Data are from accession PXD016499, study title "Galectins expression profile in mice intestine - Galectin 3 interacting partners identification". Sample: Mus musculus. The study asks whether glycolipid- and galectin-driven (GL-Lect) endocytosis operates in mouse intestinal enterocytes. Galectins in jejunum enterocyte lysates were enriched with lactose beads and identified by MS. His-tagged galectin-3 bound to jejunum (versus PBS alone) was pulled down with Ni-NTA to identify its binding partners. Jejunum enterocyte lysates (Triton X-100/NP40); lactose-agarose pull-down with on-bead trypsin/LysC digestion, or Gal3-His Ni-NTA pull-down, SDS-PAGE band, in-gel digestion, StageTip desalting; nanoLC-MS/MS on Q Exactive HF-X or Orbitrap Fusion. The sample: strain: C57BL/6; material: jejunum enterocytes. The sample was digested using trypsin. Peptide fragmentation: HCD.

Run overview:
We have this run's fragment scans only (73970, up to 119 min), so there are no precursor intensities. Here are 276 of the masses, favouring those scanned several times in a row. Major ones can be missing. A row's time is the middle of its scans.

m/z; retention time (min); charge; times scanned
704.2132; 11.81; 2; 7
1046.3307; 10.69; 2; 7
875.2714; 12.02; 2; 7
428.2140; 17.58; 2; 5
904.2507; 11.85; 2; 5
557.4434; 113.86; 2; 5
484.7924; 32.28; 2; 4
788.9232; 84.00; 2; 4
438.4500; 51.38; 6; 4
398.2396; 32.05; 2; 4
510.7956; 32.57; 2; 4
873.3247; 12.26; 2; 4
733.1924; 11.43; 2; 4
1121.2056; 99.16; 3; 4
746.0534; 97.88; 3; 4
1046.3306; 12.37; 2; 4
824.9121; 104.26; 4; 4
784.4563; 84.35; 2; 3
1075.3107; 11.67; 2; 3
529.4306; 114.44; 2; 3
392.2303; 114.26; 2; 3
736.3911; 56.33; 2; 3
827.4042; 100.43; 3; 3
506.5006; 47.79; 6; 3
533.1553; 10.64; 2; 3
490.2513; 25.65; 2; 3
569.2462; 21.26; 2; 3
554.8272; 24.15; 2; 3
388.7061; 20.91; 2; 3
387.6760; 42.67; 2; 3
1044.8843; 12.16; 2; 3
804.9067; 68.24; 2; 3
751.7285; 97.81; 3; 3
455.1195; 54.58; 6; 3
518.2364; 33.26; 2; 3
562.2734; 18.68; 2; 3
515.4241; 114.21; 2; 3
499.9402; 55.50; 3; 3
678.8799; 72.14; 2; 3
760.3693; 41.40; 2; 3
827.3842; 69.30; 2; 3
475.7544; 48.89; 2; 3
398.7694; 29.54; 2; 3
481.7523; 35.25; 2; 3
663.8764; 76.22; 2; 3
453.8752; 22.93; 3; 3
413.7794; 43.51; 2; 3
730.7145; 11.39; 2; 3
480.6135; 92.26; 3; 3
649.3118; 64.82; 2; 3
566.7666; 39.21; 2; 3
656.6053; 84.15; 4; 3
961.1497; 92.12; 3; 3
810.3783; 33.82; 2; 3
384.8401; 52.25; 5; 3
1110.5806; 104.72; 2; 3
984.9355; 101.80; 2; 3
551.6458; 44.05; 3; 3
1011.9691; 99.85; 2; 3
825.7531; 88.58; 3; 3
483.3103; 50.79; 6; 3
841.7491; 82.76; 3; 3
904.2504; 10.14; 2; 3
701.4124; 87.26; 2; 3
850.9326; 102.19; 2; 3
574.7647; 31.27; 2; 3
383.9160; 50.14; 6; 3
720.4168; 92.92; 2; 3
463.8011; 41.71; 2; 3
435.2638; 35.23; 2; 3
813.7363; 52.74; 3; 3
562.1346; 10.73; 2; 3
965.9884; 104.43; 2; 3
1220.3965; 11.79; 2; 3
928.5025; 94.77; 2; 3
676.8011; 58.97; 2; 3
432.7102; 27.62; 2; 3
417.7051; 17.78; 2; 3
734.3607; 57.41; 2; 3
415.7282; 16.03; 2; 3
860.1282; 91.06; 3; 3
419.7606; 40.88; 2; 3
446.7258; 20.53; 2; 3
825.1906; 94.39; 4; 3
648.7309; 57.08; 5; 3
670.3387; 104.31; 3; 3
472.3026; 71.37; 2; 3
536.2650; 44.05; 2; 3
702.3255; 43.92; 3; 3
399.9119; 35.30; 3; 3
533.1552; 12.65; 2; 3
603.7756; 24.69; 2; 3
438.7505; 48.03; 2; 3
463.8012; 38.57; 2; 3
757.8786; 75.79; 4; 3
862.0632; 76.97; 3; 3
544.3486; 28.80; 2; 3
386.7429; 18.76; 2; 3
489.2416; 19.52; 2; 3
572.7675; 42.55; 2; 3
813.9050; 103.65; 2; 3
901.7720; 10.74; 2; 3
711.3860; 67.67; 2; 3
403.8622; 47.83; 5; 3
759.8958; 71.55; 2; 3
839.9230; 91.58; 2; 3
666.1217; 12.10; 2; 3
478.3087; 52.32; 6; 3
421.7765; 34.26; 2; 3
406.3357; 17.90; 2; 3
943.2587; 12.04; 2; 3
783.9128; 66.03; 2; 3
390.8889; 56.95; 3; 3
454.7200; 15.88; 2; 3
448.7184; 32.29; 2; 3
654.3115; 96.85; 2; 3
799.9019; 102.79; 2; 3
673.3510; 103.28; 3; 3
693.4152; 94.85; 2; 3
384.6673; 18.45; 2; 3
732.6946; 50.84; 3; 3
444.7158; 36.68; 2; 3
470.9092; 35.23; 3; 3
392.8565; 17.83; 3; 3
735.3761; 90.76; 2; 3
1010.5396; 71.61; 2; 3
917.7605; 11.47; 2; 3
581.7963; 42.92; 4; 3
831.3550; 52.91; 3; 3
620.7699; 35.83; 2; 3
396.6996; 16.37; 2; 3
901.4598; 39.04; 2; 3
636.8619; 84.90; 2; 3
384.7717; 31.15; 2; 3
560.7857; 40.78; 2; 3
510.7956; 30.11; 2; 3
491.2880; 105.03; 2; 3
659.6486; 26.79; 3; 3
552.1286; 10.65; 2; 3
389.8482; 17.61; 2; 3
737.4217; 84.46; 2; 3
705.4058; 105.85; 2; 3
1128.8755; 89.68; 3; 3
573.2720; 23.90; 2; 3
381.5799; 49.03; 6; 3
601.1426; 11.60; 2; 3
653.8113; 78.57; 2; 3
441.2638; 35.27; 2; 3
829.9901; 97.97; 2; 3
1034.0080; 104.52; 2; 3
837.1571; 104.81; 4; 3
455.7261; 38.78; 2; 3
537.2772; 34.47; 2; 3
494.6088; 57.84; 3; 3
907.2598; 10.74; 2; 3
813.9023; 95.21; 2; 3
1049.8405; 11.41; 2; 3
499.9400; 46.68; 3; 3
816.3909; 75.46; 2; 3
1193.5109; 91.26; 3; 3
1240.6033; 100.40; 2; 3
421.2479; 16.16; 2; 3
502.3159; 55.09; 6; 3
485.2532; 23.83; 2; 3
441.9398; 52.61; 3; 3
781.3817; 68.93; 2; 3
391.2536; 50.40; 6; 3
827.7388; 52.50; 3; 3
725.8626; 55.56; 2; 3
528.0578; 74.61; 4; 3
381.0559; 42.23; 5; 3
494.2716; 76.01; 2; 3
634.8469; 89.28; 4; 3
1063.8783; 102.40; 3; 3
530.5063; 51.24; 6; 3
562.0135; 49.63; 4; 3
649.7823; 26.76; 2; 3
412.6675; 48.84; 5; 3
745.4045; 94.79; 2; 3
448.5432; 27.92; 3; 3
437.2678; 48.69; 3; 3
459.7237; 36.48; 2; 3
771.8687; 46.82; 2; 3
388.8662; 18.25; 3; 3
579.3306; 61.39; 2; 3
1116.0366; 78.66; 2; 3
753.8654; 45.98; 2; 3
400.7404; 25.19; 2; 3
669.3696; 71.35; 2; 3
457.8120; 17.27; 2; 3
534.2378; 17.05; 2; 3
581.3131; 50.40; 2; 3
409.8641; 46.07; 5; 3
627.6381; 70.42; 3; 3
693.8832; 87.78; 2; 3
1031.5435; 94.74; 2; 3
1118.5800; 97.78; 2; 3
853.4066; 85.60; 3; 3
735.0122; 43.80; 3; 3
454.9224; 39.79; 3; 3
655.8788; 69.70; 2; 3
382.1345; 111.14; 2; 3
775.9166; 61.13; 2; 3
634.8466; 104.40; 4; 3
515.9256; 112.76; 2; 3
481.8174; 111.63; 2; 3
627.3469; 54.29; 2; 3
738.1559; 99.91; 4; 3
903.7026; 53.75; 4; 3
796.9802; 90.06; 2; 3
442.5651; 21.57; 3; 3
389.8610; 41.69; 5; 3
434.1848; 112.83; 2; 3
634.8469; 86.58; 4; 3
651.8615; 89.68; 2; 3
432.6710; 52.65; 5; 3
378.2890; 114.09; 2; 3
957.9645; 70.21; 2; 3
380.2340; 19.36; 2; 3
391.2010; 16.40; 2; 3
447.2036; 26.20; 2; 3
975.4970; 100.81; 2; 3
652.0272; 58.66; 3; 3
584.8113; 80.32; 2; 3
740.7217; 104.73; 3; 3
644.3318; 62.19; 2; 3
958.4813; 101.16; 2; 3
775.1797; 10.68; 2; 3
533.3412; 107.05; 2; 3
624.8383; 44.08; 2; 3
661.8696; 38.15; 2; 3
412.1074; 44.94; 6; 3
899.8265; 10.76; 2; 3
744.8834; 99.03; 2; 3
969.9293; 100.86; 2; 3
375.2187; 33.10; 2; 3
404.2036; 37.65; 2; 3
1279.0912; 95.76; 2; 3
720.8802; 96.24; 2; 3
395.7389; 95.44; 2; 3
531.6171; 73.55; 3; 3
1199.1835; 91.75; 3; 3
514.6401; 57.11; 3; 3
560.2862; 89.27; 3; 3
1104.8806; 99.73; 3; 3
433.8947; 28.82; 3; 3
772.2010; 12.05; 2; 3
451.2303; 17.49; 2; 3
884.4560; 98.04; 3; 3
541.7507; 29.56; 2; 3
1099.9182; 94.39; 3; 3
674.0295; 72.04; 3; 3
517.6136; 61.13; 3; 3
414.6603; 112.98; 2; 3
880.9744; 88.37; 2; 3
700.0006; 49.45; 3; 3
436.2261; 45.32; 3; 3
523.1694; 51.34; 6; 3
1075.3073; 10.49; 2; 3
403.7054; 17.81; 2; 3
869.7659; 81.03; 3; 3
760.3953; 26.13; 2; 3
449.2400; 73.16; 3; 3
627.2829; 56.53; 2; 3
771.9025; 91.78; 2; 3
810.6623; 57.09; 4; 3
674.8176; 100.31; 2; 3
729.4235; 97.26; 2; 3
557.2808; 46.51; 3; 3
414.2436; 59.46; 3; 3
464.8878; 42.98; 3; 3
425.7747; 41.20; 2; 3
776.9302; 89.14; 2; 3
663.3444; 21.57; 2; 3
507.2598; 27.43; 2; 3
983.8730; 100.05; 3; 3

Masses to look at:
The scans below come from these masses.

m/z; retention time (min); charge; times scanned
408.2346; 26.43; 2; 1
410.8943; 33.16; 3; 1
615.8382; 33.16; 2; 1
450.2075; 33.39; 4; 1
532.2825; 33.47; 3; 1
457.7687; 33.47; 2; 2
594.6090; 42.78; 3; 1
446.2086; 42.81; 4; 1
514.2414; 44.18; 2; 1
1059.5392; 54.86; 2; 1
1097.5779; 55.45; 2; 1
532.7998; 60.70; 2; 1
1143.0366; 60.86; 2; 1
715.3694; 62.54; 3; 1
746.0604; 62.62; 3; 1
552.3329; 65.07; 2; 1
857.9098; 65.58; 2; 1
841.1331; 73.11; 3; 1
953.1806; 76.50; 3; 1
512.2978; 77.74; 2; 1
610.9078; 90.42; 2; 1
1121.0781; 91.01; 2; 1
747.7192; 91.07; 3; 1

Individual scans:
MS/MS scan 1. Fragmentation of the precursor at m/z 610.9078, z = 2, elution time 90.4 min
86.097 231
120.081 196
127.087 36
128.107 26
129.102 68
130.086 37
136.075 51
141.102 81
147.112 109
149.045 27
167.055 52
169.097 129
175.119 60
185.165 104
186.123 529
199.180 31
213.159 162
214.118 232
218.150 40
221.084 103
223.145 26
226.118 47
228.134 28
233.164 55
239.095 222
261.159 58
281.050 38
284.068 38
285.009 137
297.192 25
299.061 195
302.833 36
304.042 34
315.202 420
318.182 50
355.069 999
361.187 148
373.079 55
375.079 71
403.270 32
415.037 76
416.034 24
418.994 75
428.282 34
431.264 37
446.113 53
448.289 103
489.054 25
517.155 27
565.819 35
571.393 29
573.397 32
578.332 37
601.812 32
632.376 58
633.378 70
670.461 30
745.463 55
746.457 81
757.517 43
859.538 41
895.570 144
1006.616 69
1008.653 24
Assignments: y1 = 175.12 | y5 = 571.39 | y6 = 670.46 | y8 = 895.57 | y8(2+) = 448.29 | y9 = 1008.65 | b2 = 213.16 | a2 = 185.17 | imm(L/I) = 86.10
Candidates, best first:
  VILPQVLLGLR | 0.90
Likely interfering peptide: NVFLLGFIPAK (2+), giving y1 = 147.11 | b2 = 214.12 | y2 = 218.15 | y3 = 315.20 | b3 = 361.19 | y4 = 428.28 | y6 = 632.38 | y7 = 745.46

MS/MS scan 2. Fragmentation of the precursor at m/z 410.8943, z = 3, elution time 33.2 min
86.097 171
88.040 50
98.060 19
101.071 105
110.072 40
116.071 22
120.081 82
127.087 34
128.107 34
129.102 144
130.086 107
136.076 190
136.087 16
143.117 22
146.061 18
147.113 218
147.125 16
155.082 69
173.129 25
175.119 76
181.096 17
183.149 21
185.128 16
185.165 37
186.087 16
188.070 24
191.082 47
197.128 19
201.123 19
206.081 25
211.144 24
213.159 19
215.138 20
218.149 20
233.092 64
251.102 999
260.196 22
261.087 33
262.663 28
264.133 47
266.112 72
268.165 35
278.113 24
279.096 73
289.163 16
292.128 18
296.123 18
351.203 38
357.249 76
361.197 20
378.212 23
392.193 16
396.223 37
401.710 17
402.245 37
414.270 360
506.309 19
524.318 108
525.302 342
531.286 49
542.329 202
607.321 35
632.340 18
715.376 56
Assignments: y1 = 175.12 | y2 = 289.16 | y3 = 402.25 | y4 = 531.29 | y5 = 632.34 | imm(L/I) = 86.10
Candidates, best first:
  KEVELTEINR | 0.90

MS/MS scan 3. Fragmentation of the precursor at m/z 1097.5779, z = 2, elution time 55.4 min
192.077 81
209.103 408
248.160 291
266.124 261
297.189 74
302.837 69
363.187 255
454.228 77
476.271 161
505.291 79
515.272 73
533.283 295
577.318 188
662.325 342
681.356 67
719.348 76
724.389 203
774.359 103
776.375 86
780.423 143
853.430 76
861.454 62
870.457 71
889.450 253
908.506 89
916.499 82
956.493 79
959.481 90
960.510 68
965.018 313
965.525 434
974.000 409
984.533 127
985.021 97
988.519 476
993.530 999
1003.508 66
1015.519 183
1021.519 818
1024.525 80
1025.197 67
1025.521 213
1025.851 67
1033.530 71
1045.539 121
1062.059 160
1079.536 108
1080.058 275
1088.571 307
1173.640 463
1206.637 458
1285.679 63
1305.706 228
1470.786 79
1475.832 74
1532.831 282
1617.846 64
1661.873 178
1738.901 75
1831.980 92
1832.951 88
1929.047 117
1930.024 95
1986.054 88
Assignments: y2 = 248.16 | y3 = 363.19 | y4 = 476.27 | y5 = 577.32 | y6 = 724.39 | y7 = 853.43 | y9 = 1021.52 | y11 = 1206.64 | y12 = 1305.71 | y15 = 1532.83 | y16 = 1661.87 | y19 = 1929.05 | y19(2+) = 965.02 | y20 = 1986.05 | y20(2+) = 993.53 | y21(2+) = 1062.06 | b2 = 209.10 | b3 = 266.12 | b6 = 533.28 | b7 = 662.33 | b8 = 719.35 | b9 = 776.38 | b10 = 889.45 | b11 = 988.52 | b12 = 1045.54 | b13 = 1173.64 | b17 = 1617.85 | b19 = 1831.98 | b20(2+) = 974.00 | b21(2+) = 1024.53 | y9-H2O = 1003.51 | y20-H2O(2+) = 984.53 | y20-NH3(2+) = 985.02 | b6-H2O = 515.27 | b21-H2O(2+) = 1015.52 | a6 = 505.29 | a10 = 861.45 | p-H2O(2+) = 1088.57 | internal-KPA = 297.19 | internal-PGLEG = 454.23 | y19(2+) isotope = 965.53
Candidates, best first:
  AHGPGLEGGLVGKPAEFTIDTK | 0.99

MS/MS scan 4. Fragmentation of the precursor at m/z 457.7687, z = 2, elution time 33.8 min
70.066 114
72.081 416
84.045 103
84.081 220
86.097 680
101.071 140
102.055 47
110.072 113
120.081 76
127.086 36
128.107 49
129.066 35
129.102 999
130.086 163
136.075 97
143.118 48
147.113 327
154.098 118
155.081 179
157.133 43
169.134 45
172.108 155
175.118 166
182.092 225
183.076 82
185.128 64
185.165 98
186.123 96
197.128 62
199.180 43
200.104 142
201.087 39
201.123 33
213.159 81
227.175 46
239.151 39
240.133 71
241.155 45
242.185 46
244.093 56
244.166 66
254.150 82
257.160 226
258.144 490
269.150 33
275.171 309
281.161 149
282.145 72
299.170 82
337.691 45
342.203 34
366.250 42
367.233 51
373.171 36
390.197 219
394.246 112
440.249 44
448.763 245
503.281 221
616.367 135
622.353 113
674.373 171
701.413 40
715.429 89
Assignments: y1 = 147.11 | y2 = 275.17 | y3 = 390.20 | y4 = 503.28 | y5 = 616.37 | y6 = 715.43 | b2 = 200.10 | b3 = 299.17 | y1-H2O = 129.10 | y1-NH3 = 130.09 | y2-H2O = 257.16 | y2-NH3 = 258.14 | y3-NH3 = 373.17 | b2-H2O = 182.09 | b2-NH3 = 183.08 | b3-H2O = 281.16 | b3-NH3 = 282.15 | b4-H2O = 394.25 | b6-H2O = 622.35 | a1 = 101.07 | a2 = 172.11 | p-H2O(2+) = 448.76 | internal-VL-CO = 185.17 | internal-LL-CO = 199.18 | internal-VL = 213.16 | internal-LL = 227.18 | internal-DQ = 244.09 | internal-LLD = 342.20 | imm(V) = 72.08 | imm(Q-NH3) = 84.05 | imm(K-NH3) = 84.08 | imm(L/I) = 86.10
Candidates, best first:
  QAVLLDQK | 0.99

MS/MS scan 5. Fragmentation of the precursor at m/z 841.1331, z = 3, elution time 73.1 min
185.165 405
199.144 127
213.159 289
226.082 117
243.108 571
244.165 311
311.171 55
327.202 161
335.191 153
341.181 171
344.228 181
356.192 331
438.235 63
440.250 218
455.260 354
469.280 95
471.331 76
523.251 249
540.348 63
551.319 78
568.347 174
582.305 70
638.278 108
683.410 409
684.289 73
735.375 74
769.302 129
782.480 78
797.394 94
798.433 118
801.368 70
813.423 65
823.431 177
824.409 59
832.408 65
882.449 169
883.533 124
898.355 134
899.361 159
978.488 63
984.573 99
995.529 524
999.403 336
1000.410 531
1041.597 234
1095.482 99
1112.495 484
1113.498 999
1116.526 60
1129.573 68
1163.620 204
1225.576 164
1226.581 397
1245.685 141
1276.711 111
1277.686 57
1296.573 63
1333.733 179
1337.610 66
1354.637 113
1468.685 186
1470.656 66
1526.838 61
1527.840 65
Assignments: y2 = 244.17 | y4 = 471.33 | y6 = 683.41 | y7 = 782.48 | y8 = 883.53 | y9 = 984.57 | y10 = 1041.60 | y12 = 1245.69 | y15 = 1526.84 | b2 = 199.14 | b7 = 735.38 | b8 = 882.45 | b9 = 995.53 | b11 = 1163.62 | b11(2+) = 582.31 | b12 = 1276.71 | b13 = 1333.73 | y5-H2O = 568.35 | b9-NH3 = 978.49 | internal-VLN = 327.20 | internal-PDK = 341.18 | internal-VPDK = 440.25 | y15 isotope = 1527.84
Candidates, best first:
  VVLNDGHFIPALGFGTTVPDKVPK | 0.99

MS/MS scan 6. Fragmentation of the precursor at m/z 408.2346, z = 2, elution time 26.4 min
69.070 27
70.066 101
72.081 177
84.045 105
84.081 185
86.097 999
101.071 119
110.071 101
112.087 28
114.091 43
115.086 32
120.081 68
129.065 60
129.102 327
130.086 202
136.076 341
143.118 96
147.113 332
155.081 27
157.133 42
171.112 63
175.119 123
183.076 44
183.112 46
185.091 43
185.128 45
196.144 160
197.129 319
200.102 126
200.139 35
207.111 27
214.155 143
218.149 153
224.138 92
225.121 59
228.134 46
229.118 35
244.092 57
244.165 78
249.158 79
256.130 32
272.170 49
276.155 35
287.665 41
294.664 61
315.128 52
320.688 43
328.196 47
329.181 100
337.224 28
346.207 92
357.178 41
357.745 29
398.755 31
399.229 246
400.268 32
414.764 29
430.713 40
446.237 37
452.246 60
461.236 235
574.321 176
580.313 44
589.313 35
Assignments: y1 = 147.11 | y2 = 218.15 | y3 = 346.21 | y4 = 461.24 | y5 = 574.32 | y5(2+) = 287.67 | y1-H2O = 129.10 | y1-NH3 = 130.09 | y2-H2O = 200.14 | y3-H2O = 328.20 | y3-NH3 = 329.18 | b2-H2O = 224.14 | b2-NH3 = 225.12 | b3-H2O = 337.22 | b4-H2O = 452.25 | b5-H2O = 580.31 | a1 = 101.07 | a2 = 214.16 | p-H2O(2+) = 399.23 | internal-QA = 200.10 | internal-ID = 229.12 | internal-DQ = 244.09 | internal-DQA = 315.13 | internal-IDQ = 357.18 | imm(Q-NH3) = 84.05 | imm(K-NH3) = 84.08 | imm(L/I) = 86.10
Candidates, best first:
  QLIDQAK | 0.98

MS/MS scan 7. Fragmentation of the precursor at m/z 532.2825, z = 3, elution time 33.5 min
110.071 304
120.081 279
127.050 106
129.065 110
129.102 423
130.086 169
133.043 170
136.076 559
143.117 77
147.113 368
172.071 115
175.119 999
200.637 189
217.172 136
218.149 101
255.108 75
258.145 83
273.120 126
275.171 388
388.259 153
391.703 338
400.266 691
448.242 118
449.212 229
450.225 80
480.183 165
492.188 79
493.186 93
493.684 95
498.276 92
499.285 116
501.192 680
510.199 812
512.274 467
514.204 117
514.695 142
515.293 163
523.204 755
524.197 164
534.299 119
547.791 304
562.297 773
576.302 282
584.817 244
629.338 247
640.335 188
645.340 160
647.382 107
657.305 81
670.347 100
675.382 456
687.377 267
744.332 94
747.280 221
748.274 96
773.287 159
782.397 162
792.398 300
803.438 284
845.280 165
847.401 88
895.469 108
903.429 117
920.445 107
Assignments: y1 = 175.12 | y3 = 400.27 | y3(2+) = 200.64 | y4 = 515.29 | y5 = 629.34 | y6 = 792.40 | b3 = 449.21 | b4 = 562.30 | b5 = 675.38 | b6 = 803.44 | y7-NH3 = 903.43 | a4 = 534.30 | a5 = 647.38 | imm(Y) = 136.08
Candidates, best first:
  REYLLQYNDPKR | 0.99

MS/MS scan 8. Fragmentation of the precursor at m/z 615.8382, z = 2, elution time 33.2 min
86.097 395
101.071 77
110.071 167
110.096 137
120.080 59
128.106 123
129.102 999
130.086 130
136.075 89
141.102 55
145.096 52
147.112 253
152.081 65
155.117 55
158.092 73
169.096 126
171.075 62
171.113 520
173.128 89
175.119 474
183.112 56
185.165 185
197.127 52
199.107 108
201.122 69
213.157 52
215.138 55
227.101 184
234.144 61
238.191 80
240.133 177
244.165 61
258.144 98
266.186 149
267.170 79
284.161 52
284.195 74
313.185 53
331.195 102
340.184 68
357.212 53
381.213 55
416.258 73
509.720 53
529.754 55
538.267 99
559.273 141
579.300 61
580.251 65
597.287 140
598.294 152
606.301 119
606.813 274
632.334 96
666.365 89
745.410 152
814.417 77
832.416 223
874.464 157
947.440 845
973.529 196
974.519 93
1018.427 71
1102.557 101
Assignments: y1 = 175.12 | y5 = 632.33 | y6 = 745.41 | y7 = 874.46 | y8 = 973.53 | y9 = 1102.56 | b2 = 258.14 | b3 = 357.21 | y1-NH3 = 158.09 | b2-H2O = 240.13 | b3-NH3 = 340.18 | imm(L/I) = 86.10
Candidates, best first:
  KEVELTEINR | 0.99

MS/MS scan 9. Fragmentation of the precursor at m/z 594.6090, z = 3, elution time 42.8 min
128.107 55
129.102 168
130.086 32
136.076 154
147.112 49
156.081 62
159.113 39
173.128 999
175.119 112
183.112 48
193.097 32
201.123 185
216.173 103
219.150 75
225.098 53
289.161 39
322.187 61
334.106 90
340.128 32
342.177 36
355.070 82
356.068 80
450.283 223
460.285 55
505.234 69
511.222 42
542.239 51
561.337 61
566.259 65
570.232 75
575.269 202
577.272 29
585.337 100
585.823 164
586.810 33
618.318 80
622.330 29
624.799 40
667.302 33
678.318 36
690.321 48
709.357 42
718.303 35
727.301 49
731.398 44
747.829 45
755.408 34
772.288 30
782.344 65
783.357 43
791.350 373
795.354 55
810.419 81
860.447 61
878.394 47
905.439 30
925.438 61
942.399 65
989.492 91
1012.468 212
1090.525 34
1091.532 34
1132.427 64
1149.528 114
Assignments: y1 = 147.11 | y3 = 450.28 | y5 = 622.33 | y6 = 709.36 | y8 = 925.44 | y9 = 1012.47 | y10 = 1149.53 | y10(2+) = 575.27 | y11(2+) = 624.80 | y12(2+) = 690.32 | y13(2+) = 747.83 | y14(2+) = 791.35 | b2 = 201.12 | y1-H2O = 129.10 | y1-NH3 = 130.09 | y10-H2O(2+) = 566.26 | y14-H2O(2+) = 782.34 | b2-H2O = 183.11 | a2 = 173.13 | internal-HS = 225.10 | internal-SDM = 334.11
Candidates, best first:
  SLSDMVHSDTSGDFRK | 0.99

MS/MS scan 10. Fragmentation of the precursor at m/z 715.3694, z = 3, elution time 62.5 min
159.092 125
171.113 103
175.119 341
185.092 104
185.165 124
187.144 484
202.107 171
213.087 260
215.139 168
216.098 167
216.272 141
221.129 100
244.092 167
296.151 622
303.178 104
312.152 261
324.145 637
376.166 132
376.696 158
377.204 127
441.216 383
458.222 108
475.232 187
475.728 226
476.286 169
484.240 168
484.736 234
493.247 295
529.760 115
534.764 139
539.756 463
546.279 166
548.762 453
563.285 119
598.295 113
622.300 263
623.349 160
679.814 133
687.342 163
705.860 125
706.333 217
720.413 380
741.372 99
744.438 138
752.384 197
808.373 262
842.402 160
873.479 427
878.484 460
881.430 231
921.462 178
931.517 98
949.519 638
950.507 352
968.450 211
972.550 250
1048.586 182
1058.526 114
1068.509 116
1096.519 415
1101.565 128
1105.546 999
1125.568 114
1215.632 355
Assignments: y6 = 720.41 | y8 = 878.48 | y9 = 949.52 | y10 = 1048.59 | b3 = 377.20 | b5 = 623.35 | b6 = 752.38 | b6(2+) = 376.70 | b7 = 881.43 | b7(2+) = 441.22 | b8 = 968.45 | b8(2+) = 484.74 | b9 = 1096.52 | b9(2+) = 548.76 | b10(2+) = 598.30 | y9-H2O = 931.52 | b8-H2O(2+) = 475.73 | b9-H2O(2+) = 539.76
Candidates, best first:
  [+26.0157]-RGHVFEESQVAGTPMFVVK | 0.45
  another sequence or form | 0.55

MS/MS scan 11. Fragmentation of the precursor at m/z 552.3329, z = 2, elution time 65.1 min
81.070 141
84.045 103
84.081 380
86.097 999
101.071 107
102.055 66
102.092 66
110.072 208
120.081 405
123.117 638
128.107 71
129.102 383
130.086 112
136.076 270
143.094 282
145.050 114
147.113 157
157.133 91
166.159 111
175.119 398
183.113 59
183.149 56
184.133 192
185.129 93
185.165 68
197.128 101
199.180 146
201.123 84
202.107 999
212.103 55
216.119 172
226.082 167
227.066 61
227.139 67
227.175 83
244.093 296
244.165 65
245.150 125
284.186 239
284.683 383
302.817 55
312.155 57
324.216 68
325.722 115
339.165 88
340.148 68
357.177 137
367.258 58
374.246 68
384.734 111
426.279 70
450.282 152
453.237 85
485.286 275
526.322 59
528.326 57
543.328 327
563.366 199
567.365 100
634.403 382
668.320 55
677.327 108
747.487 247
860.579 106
Assignments: y1 = 175.12 | y3 = 450.28 | y4 = 563.37 | y5 = 634.40 | y6 = 747.49 | y6(2+) = 374.25 | b2 = 244.09 | b3 = 357.18 | b2-H2O = 226.08 | b2-NH3 = 227.07 | b3-H2O = 339.17 | b3-NH3 = 340.15 | b4-NH3 = 453.24 | a1 = 101.07 | p-H2O(2+) = 543.33 | imm(Q-NH3) = 84.05 | imm(K-NH3) = 84.08 | imm(L/I) = 86.10 | imm(F) = 120.08
Candidates, best first:
  QDILAIFKR | 0.99

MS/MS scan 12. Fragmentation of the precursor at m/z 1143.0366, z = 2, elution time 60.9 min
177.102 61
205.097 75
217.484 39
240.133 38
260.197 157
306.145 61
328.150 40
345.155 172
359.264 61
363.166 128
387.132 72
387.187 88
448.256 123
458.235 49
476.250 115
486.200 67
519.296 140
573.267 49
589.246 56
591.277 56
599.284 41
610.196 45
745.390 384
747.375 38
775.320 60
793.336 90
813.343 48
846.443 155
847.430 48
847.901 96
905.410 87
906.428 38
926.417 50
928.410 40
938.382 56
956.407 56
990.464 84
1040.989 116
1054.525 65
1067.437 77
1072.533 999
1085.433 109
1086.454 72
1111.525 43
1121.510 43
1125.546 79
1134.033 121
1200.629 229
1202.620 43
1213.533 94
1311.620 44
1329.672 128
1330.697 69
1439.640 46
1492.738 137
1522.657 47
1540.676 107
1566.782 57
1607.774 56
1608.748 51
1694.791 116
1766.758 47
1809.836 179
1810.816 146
Assignments: y2 = 260.20 | y3 = 359.26 | y4 = 519.30 | y6 = 745.39 | y7 = 846.44 | y9 = 1072.53 | y10 = 1200.63 | y11 = 1329.67 | y12 = 1492.74 | y13 = 1607.77 | y14 = 1694.79 | y14(2+) = 847.90 | y15 = 1809.84 | y15(2+) = 905.41 | y17(2+) = 990.46 | y18(2+) = 1040.99 | b2 = 205.10 | b3 = 306.15 | b4 = 363.17 | b5 = 476.25 | b6 = 591.28 | b8 = 793.34 | b9 = 956.41 | b10 = 1085.43 | b11 = 1213.53 | b13 = 1439.64 | b14 = 1540.68 | b16 = 1766.76 | y9-H2O = 1054.53 | b4-H2O = 345.16 | b5-H2O = 458.24 | b6-H2O = 573.27 | b8-H2O = 775.32 | b9-H2O = 938.38 | b10-H2O = 1067.44 | b14-H2O = 1522.66 | a2 = 177.10 | a5 = 448.26 | a9 = 928.41 | p-H2O(2+) = 1134.03 | internal-PET = 328.15 | internal-PEC[+57.0215] = 387.13 | internal-TGID = 387.19 | internal-PEC[+57.0215]V = 486.20 | internal-PEC[+57.0215]VL = 599.28
Candidates, best first:
  GFTGIDSDYEKPETPEC[+57.0215]VLK | 0.99

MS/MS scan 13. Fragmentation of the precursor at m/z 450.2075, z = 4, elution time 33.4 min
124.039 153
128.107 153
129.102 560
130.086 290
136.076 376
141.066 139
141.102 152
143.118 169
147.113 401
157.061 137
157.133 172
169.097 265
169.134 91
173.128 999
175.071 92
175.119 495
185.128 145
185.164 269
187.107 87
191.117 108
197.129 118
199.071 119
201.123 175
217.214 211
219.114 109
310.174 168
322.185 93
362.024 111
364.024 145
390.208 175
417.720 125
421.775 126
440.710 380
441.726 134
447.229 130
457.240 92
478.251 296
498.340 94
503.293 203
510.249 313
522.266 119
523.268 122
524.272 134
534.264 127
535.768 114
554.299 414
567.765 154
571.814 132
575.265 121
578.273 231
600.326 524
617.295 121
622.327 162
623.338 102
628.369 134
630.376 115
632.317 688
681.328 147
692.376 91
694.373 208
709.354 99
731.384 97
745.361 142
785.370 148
Compared with scan 9, the neutral mass is about 16.00 Da heavier. The peaks in common include scan 9's b2, y1, y5, y6 and y10(2+).
Assignments: y1 = 147.11 | y5 = 622.33 | y6 = 709.35 | y10(2+) = 575.27 | b2 = 201.12 | y1-H2O = 129.10 | y1-NH3 = 130.09 | a2 = 173.13
Candidates, best first:
  SLSDM[+15.9949]VHSDTSGDFRK | 0.90

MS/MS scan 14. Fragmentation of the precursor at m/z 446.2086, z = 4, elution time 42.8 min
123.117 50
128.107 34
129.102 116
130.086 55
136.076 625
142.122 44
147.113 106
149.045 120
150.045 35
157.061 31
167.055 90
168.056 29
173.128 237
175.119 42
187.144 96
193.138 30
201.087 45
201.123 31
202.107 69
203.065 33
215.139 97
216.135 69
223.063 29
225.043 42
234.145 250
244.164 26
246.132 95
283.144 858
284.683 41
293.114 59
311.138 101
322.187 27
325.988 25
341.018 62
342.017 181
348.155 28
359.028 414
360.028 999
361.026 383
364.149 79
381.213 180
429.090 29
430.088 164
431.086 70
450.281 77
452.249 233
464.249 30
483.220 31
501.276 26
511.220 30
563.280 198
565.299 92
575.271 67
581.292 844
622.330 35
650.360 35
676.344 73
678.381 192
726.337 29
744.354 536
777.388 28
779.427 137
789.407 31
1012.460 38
Same neutral mass as scan 9, in a different charge state and at about the same time. Recurring here: that scan's b2, y1, y3, y5, y9 and y10(2+).
Assignments: y1 = 147.11 | y3 = 450.28 | y4 = 565.30 | y5 = 622.33 | y9 = 1012.46 | y10(2+) = 575.27 | b2 = 201.12 | y1-H2O = 129.10 | y1-NH3 = 130.09 | a2 = 173.13
Candidates, best first:
  SLSDMVHSDTSGDFRK | 0.90

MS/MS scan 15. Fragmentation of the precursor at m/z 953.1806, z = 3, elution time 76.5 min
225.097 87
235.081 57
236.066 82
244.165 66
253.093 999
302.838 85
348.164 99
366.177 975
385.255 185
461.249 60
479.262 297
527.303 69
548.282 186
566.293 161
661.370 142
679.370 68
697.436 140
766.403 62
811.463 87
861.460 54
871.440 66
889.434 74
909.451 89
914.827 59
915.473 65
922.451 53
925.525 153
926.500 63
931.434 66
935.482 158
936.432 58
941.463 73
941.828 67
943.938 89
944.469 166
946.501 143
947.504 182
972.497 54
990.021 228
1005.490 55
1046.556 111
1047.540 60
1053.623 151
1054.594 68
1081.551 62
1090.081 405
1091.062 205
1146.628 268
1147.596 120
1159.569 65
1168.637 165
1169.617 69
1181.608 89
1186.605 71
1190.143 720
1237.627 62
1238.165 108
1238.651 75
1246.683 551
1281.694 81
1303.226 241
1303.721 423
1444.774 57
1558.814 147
Assignments: y3 = 385.26 | y6 = 697.44 | y7 = 811.46 | y8 = 925.53 | y9 = 1053.62 | y9(2+) = 527.30 | y10 = 1168.64 | y12 = 1444.77 | y13 = 1558.81 | y16(2+) = 946.50 | y17(2+) = 990.02 | y18(2+) = 1046.56 | y19(2+) = 1090.08 | y20(2+) = 1146.63 | y21(2+) = 1190.14 | y22(2+) = 1246.68 | y23(2+) = 1303.23 | b2 = 253.09 | b3 = 366.18 | b4 = 479.26 | b5 = 566.29 | b6 = 679.37 | b7 = 766.40 | b11 = 1186.61 | y19-NH3(2+) = 1081.55 | y21-NH3(2+) = 1181.61 | y22-NH3(2+) = 1238.17 | b2-H2O = 235.08 | b3-H2O = 348.16 | b4-H2O = 461.25 | b5-H2O = 548.28 | b6-H2O = 661.37 | b12-H2O = 1281.69 | a2 = 225.10 | p-NH3(3+) = 947.50 | y23(2+) isotope = 1303.72
Candidates, best first:
  DHLLSISLSGYINYLDKNNPSKPLR | 0.99

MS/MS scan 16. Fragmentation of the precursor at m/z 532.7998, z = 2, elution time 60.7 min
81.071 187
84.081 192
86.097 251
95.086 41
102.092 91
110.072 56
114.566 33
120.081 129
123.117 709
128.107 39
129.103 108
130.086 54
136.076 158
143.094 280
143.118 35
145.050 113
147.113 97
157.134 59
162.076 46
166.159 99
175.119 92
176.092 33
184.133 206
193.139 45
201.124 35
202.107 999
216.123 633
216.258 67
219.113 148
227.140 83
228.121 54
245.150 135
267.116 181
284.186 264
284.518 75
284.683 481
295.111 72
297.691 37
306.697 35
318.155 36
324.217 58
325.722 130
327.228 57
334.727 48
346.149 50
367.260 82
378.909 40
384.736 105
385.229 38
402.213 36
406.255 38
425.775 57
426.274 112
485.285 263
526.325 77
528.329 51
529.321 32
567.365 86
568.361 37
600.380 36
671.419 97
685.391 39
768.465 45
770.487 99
Assignments: y1 = 175.12 | y5 = 600.38 | y6 = 671.42 | y7 = 770.49 | b2 = 295.11 | a2 = 267.12 | imm(L/I) = 86.10 | imm(Y) = 136.08
Candidates, best first:
  YMVALQIAR | 0.90

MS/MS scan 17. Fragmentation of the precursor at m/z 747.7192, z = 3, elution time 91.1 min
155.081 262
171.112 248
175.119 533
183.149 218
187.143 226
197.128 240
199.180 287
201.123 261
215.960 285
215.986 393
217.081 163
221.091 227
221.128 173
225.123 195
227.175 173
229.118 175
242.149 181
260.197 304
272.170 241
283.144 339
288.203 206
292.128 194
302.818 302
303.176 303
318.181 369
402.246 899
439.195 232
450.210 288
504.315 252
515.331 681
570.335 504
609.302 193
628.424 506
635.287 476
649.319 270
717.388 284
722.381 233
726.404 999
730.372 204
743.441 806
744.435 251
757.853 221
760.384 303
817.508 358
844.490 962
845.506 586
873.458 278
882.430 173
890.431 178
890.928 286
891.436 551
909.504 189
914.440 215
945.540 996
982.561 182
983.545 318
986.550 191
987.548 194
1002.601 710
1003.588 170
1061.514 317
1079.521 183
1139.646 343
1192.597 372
Assignments: y1 = 175.12 | y2 = 303.18 | y3 = 402.25 | y4 = 515.33 | y6 = 743.44 | y7 = 844.49 | y8 = 945.54 | y14(2+) = 760.38 | b2 = 171.11 | b3 = 318.18 | b5 = 609.30 | b6 = 722.38 | internal-FYQ = 439.20
Candidates, best first:
  GIFYQIDSGSDLTTDLIVQR | 0.99

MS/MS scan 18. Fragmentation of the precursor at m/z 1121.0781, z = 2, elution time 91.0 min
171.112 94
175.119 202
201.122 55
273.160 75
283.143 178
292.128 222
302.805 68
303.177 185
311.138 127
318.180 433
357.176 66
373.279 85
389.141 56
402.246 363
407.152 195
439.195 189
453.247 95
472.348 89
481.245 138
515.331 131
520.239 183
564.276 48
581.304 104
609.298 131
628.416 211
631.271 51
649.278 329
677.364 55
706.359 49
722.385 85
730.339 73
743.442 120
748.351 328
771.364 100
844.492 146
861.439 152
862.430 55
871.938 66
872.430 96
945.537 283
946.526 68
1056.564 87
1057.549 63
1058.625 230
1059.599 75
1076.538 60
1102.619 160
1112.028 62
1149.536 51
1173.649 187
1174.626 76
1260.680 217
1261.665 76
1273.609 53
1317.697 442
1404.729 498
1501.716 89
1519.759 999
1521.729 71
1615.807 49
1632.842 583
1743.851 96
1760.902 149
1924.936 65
Same neutral mass as scan 17, at another charge and at about the same time. Recurring here: scan 17's b6, y1, y2, y3, y4, y6, y7 and y8.
Assignments: y1 = 175.12 | y2 = 303.18 | y3 = 402.25 | y4 = 515.33 | y5 = 628.42 | y6 = 743.44 | y7 = 844.49 | y8 = 945.54 | y9 = 1058.63 | y10 = 1173.65 | y11 = 1260.68 | y12 = 1317.70 | y13 = 1404.73 | y14 = 1519.76 | y15 = 1632.84 | y16 = 1760.90 | b2 = 171.11 | b3 = 318.18 | b4 = 481.25 | b5 = 609.30 | b6 = 722.39 | y15-NH3 = 1615.81 | a4 = 453.25 | a5 = 581.30 | internal-FY-CO = 283.14 | internal-YQ = 292.13 | internal-FY = 311.14 | internal-QID = 357.18 | internal-FYQ = 439.20 | internal-YQID = 520.24
Candidates, best first:
  GIFYQIDSGSDLTTDLIVQR | 0.99

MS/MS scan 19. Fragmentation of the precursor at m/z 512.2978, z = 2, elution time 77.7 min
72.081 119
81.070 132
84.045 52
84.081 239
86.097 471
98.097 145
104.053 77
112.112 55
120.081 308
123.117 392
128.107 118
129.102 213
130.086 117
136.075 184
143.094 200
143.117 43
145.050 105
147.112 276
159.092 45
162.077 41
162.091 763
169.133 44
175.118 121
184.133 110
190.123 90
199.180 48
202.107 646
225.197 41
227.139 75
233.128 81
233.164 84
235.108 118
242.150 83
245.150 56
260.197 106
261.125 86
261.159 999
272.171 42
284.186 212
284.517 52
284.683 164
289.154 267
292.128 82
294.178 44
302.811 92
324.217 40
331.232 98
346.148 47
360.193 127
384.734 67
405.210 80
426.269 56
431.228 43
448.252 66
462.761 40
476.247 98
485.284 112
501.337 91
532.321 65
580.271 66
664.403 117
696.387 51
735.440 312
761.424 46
Assignments: y1 = 147.11 | y2 = 260.20 | y3 = 331.23 | y5 = 501.34 | y6 = 664.40 | y7 = 735.44 | b2 = 289.15 | b3 = 360.19 | b5 = 580.27 | y1-H2O = 129.10 | y1-NH3 = 130.09 | a1 = 98.10 | a2 = 261.16 | internal-GLA = 242.15 | internal-AYG = 292.13 | internal-AYGL = 405.21 | imm(V) = 72.08 | imm(K-NH3) = 84.08 | imm(L/I) = 86.10 | imm(Y) = 136.08
Candidates, best first:
  [+26.0157]-VYAYGLALK | 0.85
  another sequence or form | 0.15

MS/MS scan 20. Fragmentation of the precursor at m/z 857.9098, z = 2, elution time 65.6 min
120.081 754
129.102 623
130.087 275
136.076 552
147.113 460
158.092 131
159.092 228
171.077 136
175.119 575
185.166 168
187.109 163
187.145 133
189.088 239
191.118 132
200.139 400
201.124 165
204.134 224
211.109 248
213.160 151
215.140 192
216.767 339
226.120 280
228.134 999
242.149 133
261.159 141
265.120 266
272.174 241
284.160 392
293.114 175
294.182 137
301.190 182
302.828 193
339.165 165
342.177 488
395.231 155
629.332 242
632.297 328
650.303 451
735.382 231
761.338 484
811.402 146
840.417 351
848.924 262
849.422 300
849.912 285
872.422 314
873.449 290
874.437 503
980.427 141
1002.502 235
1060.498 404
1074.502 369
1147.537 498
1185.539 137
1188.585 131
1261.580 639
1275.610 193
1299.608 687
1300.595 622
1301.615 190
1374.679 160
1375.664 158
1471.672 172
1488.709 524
Assignments: y1 = 147.11 | y2 = 294.18 | y3 = 395.23 | y5 = 629.33 | y7 = 872.42 | y8 = 1074.50 | y10 = 1299.61 | y10(2+) = 650.30 | b2 = 189.09 | y1-H2O = 129.10 | y1-NH3 = 130.09 | y9-NH3 = 1185.54 | b2-H2O = 171.08 | b3-H2O = 284.16 | imm(F) = 120.08 | imm(W) = 159.09
Candidates, best first:
  STLNPQW[+15.9949]NESFTFK | 0.75
  another sequence or form | 0.25

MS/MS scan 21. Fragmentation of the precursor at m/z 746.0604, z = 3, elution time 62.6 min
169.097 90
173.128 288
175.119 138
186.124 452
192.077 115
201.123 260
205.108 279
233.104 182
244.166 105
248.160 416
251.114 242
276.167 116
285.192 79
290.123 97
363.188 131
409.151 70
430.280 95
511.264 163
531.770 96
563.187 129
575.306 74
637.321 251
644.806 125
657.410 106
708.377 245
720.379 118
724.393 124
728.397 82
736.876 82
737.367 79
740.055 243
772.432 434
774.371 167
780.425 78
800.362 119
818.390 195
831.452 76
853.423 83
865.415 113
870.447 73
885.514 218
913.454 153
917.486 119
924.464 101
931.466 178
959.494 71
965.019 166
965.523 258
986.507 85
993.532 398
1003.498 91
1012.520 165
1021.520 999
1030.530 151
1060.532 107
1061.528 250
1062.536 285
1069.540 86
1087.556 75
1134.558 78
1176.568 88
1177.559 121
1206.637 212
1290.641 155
Against scan 3, this peptide measures about 42.02 Da heavier. Recurring here: that scan's y2, y3, y6, y7, y9, y11, y19(2+) and y20(2+). Moved by the same mass: that scan's b2 to 251.11, b10 to 931.47, b11 to 1030.53, b12 to 1087.56.
Assignments: y2 = 248.16 | y3 = 363.19 | y6 = 724.39 | y7 = 853.42 | y8 = 924.46 | y9 = 1021.52 | y9(2+) = 511.26 | y10(2+) = 575.31 | y11 = 1206.64 | y19(2+) = 965.02 | y20(2+) = 993.53 | y21(3+) = 708.38 | b2 = 251.11 | b10 = 931.47 | b11 = 1030.53 | b12 = 1087.56 | b2-H2O = 233.10 | b3-H2O = 290.12 | b9-H2O = 800.36 | b10-H2O = 913.45 | b11-H2O = 1012.52 | b12-H2O = 1069.54 | p-H2O(3+) = 740.06 | internal-PA = 169.10 | internal-GK = 186.12 | internal-VGK = 285.19 | y19(2+) isotope = 965.52
Candidates, best first:
  [+42.0106]-AHGPGLEGGLVGKPAEFTIDTK | 0.60
  another sequence or form | 0.40

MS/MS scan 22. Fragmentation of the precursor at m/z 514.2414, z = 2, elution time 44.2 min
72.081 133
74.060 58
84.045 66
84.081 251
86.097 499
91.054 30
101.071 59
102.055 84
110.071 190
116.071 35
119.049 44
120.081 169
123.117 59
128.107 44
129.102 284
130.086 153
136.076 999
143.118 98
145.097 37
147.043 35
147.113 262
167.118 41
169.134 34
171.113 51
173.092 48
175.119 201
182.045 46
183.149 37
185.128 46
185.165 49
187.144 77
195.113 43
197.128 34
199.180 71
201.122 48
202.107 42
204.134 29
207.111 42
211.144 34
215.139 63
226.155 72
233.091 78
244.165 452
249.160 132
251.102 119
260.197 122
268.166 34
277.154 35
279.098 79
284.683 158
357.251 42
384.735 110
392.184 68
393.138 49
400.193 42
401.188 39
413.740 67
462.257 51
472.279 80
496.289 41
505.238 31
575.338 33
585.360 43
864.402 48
Assignments: y1 = 147.11 | y2 = 244.17 | y3 = 357.25 | y7 = 864.40 | b2 = 279.10 | y1-H2O = 129.10 | y1-NH3 = 130.09 | y2-H2O = 226.16 | a2 = 251.10 | p-H2O(2+) = 505.24 | internal-LP-CO = 183.15 | internal-LP = 211.14 | internal-YDN = 393.14 | imm(K-NH3) = 84.08 | imm(L/I) = 86.10 | imm(Y) = 136.08
Candidates, best first:
  YDYDNLPK | 0.99

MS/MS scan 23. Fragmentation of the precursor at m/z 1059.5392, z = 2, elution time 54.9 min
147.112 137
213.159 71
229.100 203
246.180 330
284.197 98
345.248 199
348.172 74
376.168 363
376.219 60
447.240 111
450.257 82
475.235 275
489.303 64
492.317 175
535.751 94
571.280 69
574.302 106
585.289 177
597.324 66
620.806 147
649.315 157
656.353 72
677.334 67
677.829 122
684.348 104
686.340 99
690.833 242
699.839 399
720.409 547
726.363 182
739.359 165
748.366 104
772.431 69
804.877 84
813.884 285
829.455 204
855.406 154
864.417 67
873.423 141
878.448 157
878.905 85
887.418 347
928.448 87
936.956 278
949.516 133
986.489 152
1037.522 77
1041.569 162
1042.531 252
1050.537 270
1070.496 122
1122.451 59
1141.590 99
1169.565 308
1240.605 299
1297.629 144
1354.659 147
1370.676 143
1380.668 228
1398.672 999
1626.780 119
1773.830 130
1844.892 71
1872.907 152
Assignments: y1 = 147.11 | y2 = 246.18 | y3 = 345.25 | y4 = 492.32 | y6 = 720.41 | y9 = 949.52 | b4 = 450.26 | b5 = 597.32 | b6 = 726.36 | b7 = 855.41 | b9 = 1070.50 | b9(2+) = 535.75 | b10 = 1169.57 | b10(2+) = 585.29 | b11 = 1240.61 | b11(2+) = 620.81 | b12 = 1297.63 | b12(2+) = 649.32 | b13 = 1398.67 | b13(2+) = 699.84 | b14(2+) = 748.37 | b15 = 1626.78 | b15(2+) = 813.88 | b16 = 1773.83 | b16(2+) = 887.42 | b17 = 1872.91 | b17(2+) = 936.96 | b18(2+) = 986.49 | b13-H2O = 1380.67 | b13-H2O(2+) = 690.83 | b14-H2O(2+) = 739.36 | b15-H2O(2+) = 804.88 | b16-NH3(2+) = 878.91 | b17-NH3(2+) = 928.45 | a13 = 1370.68 | p-H2O(2+) = 1050.54 | internal-PM = 229.10 | internal-PMF = 376.17 | internal-PMFV = 475.24 | internal-PMFVV = 574.30
Candidates, best first:
  RGHVFEESQVAGTPMFVVK | 0.99

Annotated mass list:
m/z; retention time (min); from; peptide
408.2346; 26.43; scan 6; QLIDQAK
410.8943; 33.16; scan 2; KEVELTEINR
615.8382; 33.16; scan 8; KEVELTEINR
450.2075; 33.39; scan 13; SLSDM[+15.9949]VHSDTSGDFRK
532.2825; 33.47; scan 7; REYLLQYNDPKR
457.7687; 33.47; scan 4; QAVLLDQK
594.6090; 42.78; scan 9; SLSDMVHSDTSGDFRK
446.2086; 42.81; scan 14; SLSDMVHSDTSGDFRK
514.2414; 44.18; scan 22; YDYDNLPK
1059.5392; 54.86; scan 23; RGHVFEESQVAGTPMFVVK
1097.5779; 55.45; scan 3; AHGPGLEGGLVGKPAEFTIDTK
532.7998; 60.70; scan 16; YMVALQIAR
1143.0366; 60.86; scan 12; GFTGIDSDYEKPETPEC[+57.0215]VLK
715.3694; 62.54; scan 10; [+26.0157]-RGHVFEESQVAGTPMFVVK (only a guess)
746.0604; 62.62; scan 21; [+42.0106]-AHGPGLEGGLVGKPAEFTIDTK (uncertain)
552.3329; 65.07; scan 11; QDILAIFKR
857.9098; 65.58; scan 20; STLNPQW[+15.9949]NESFTFK (uncertain)
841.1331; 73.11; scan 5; VVLNDGHFIPALGFGTTVPDKVPK
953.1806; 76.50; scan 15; DHLLSISLSGYINYLDKNNPSKPLR
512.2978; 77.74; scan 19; [+26.0157]-VYAYGLALK
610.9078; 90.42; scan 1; VILPQVLLGLR
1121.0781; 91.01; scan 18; GIFYQIDSGSDLTTDLIVQR
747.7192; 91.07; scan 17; GIFYQIDSGSDLTTDLIVQR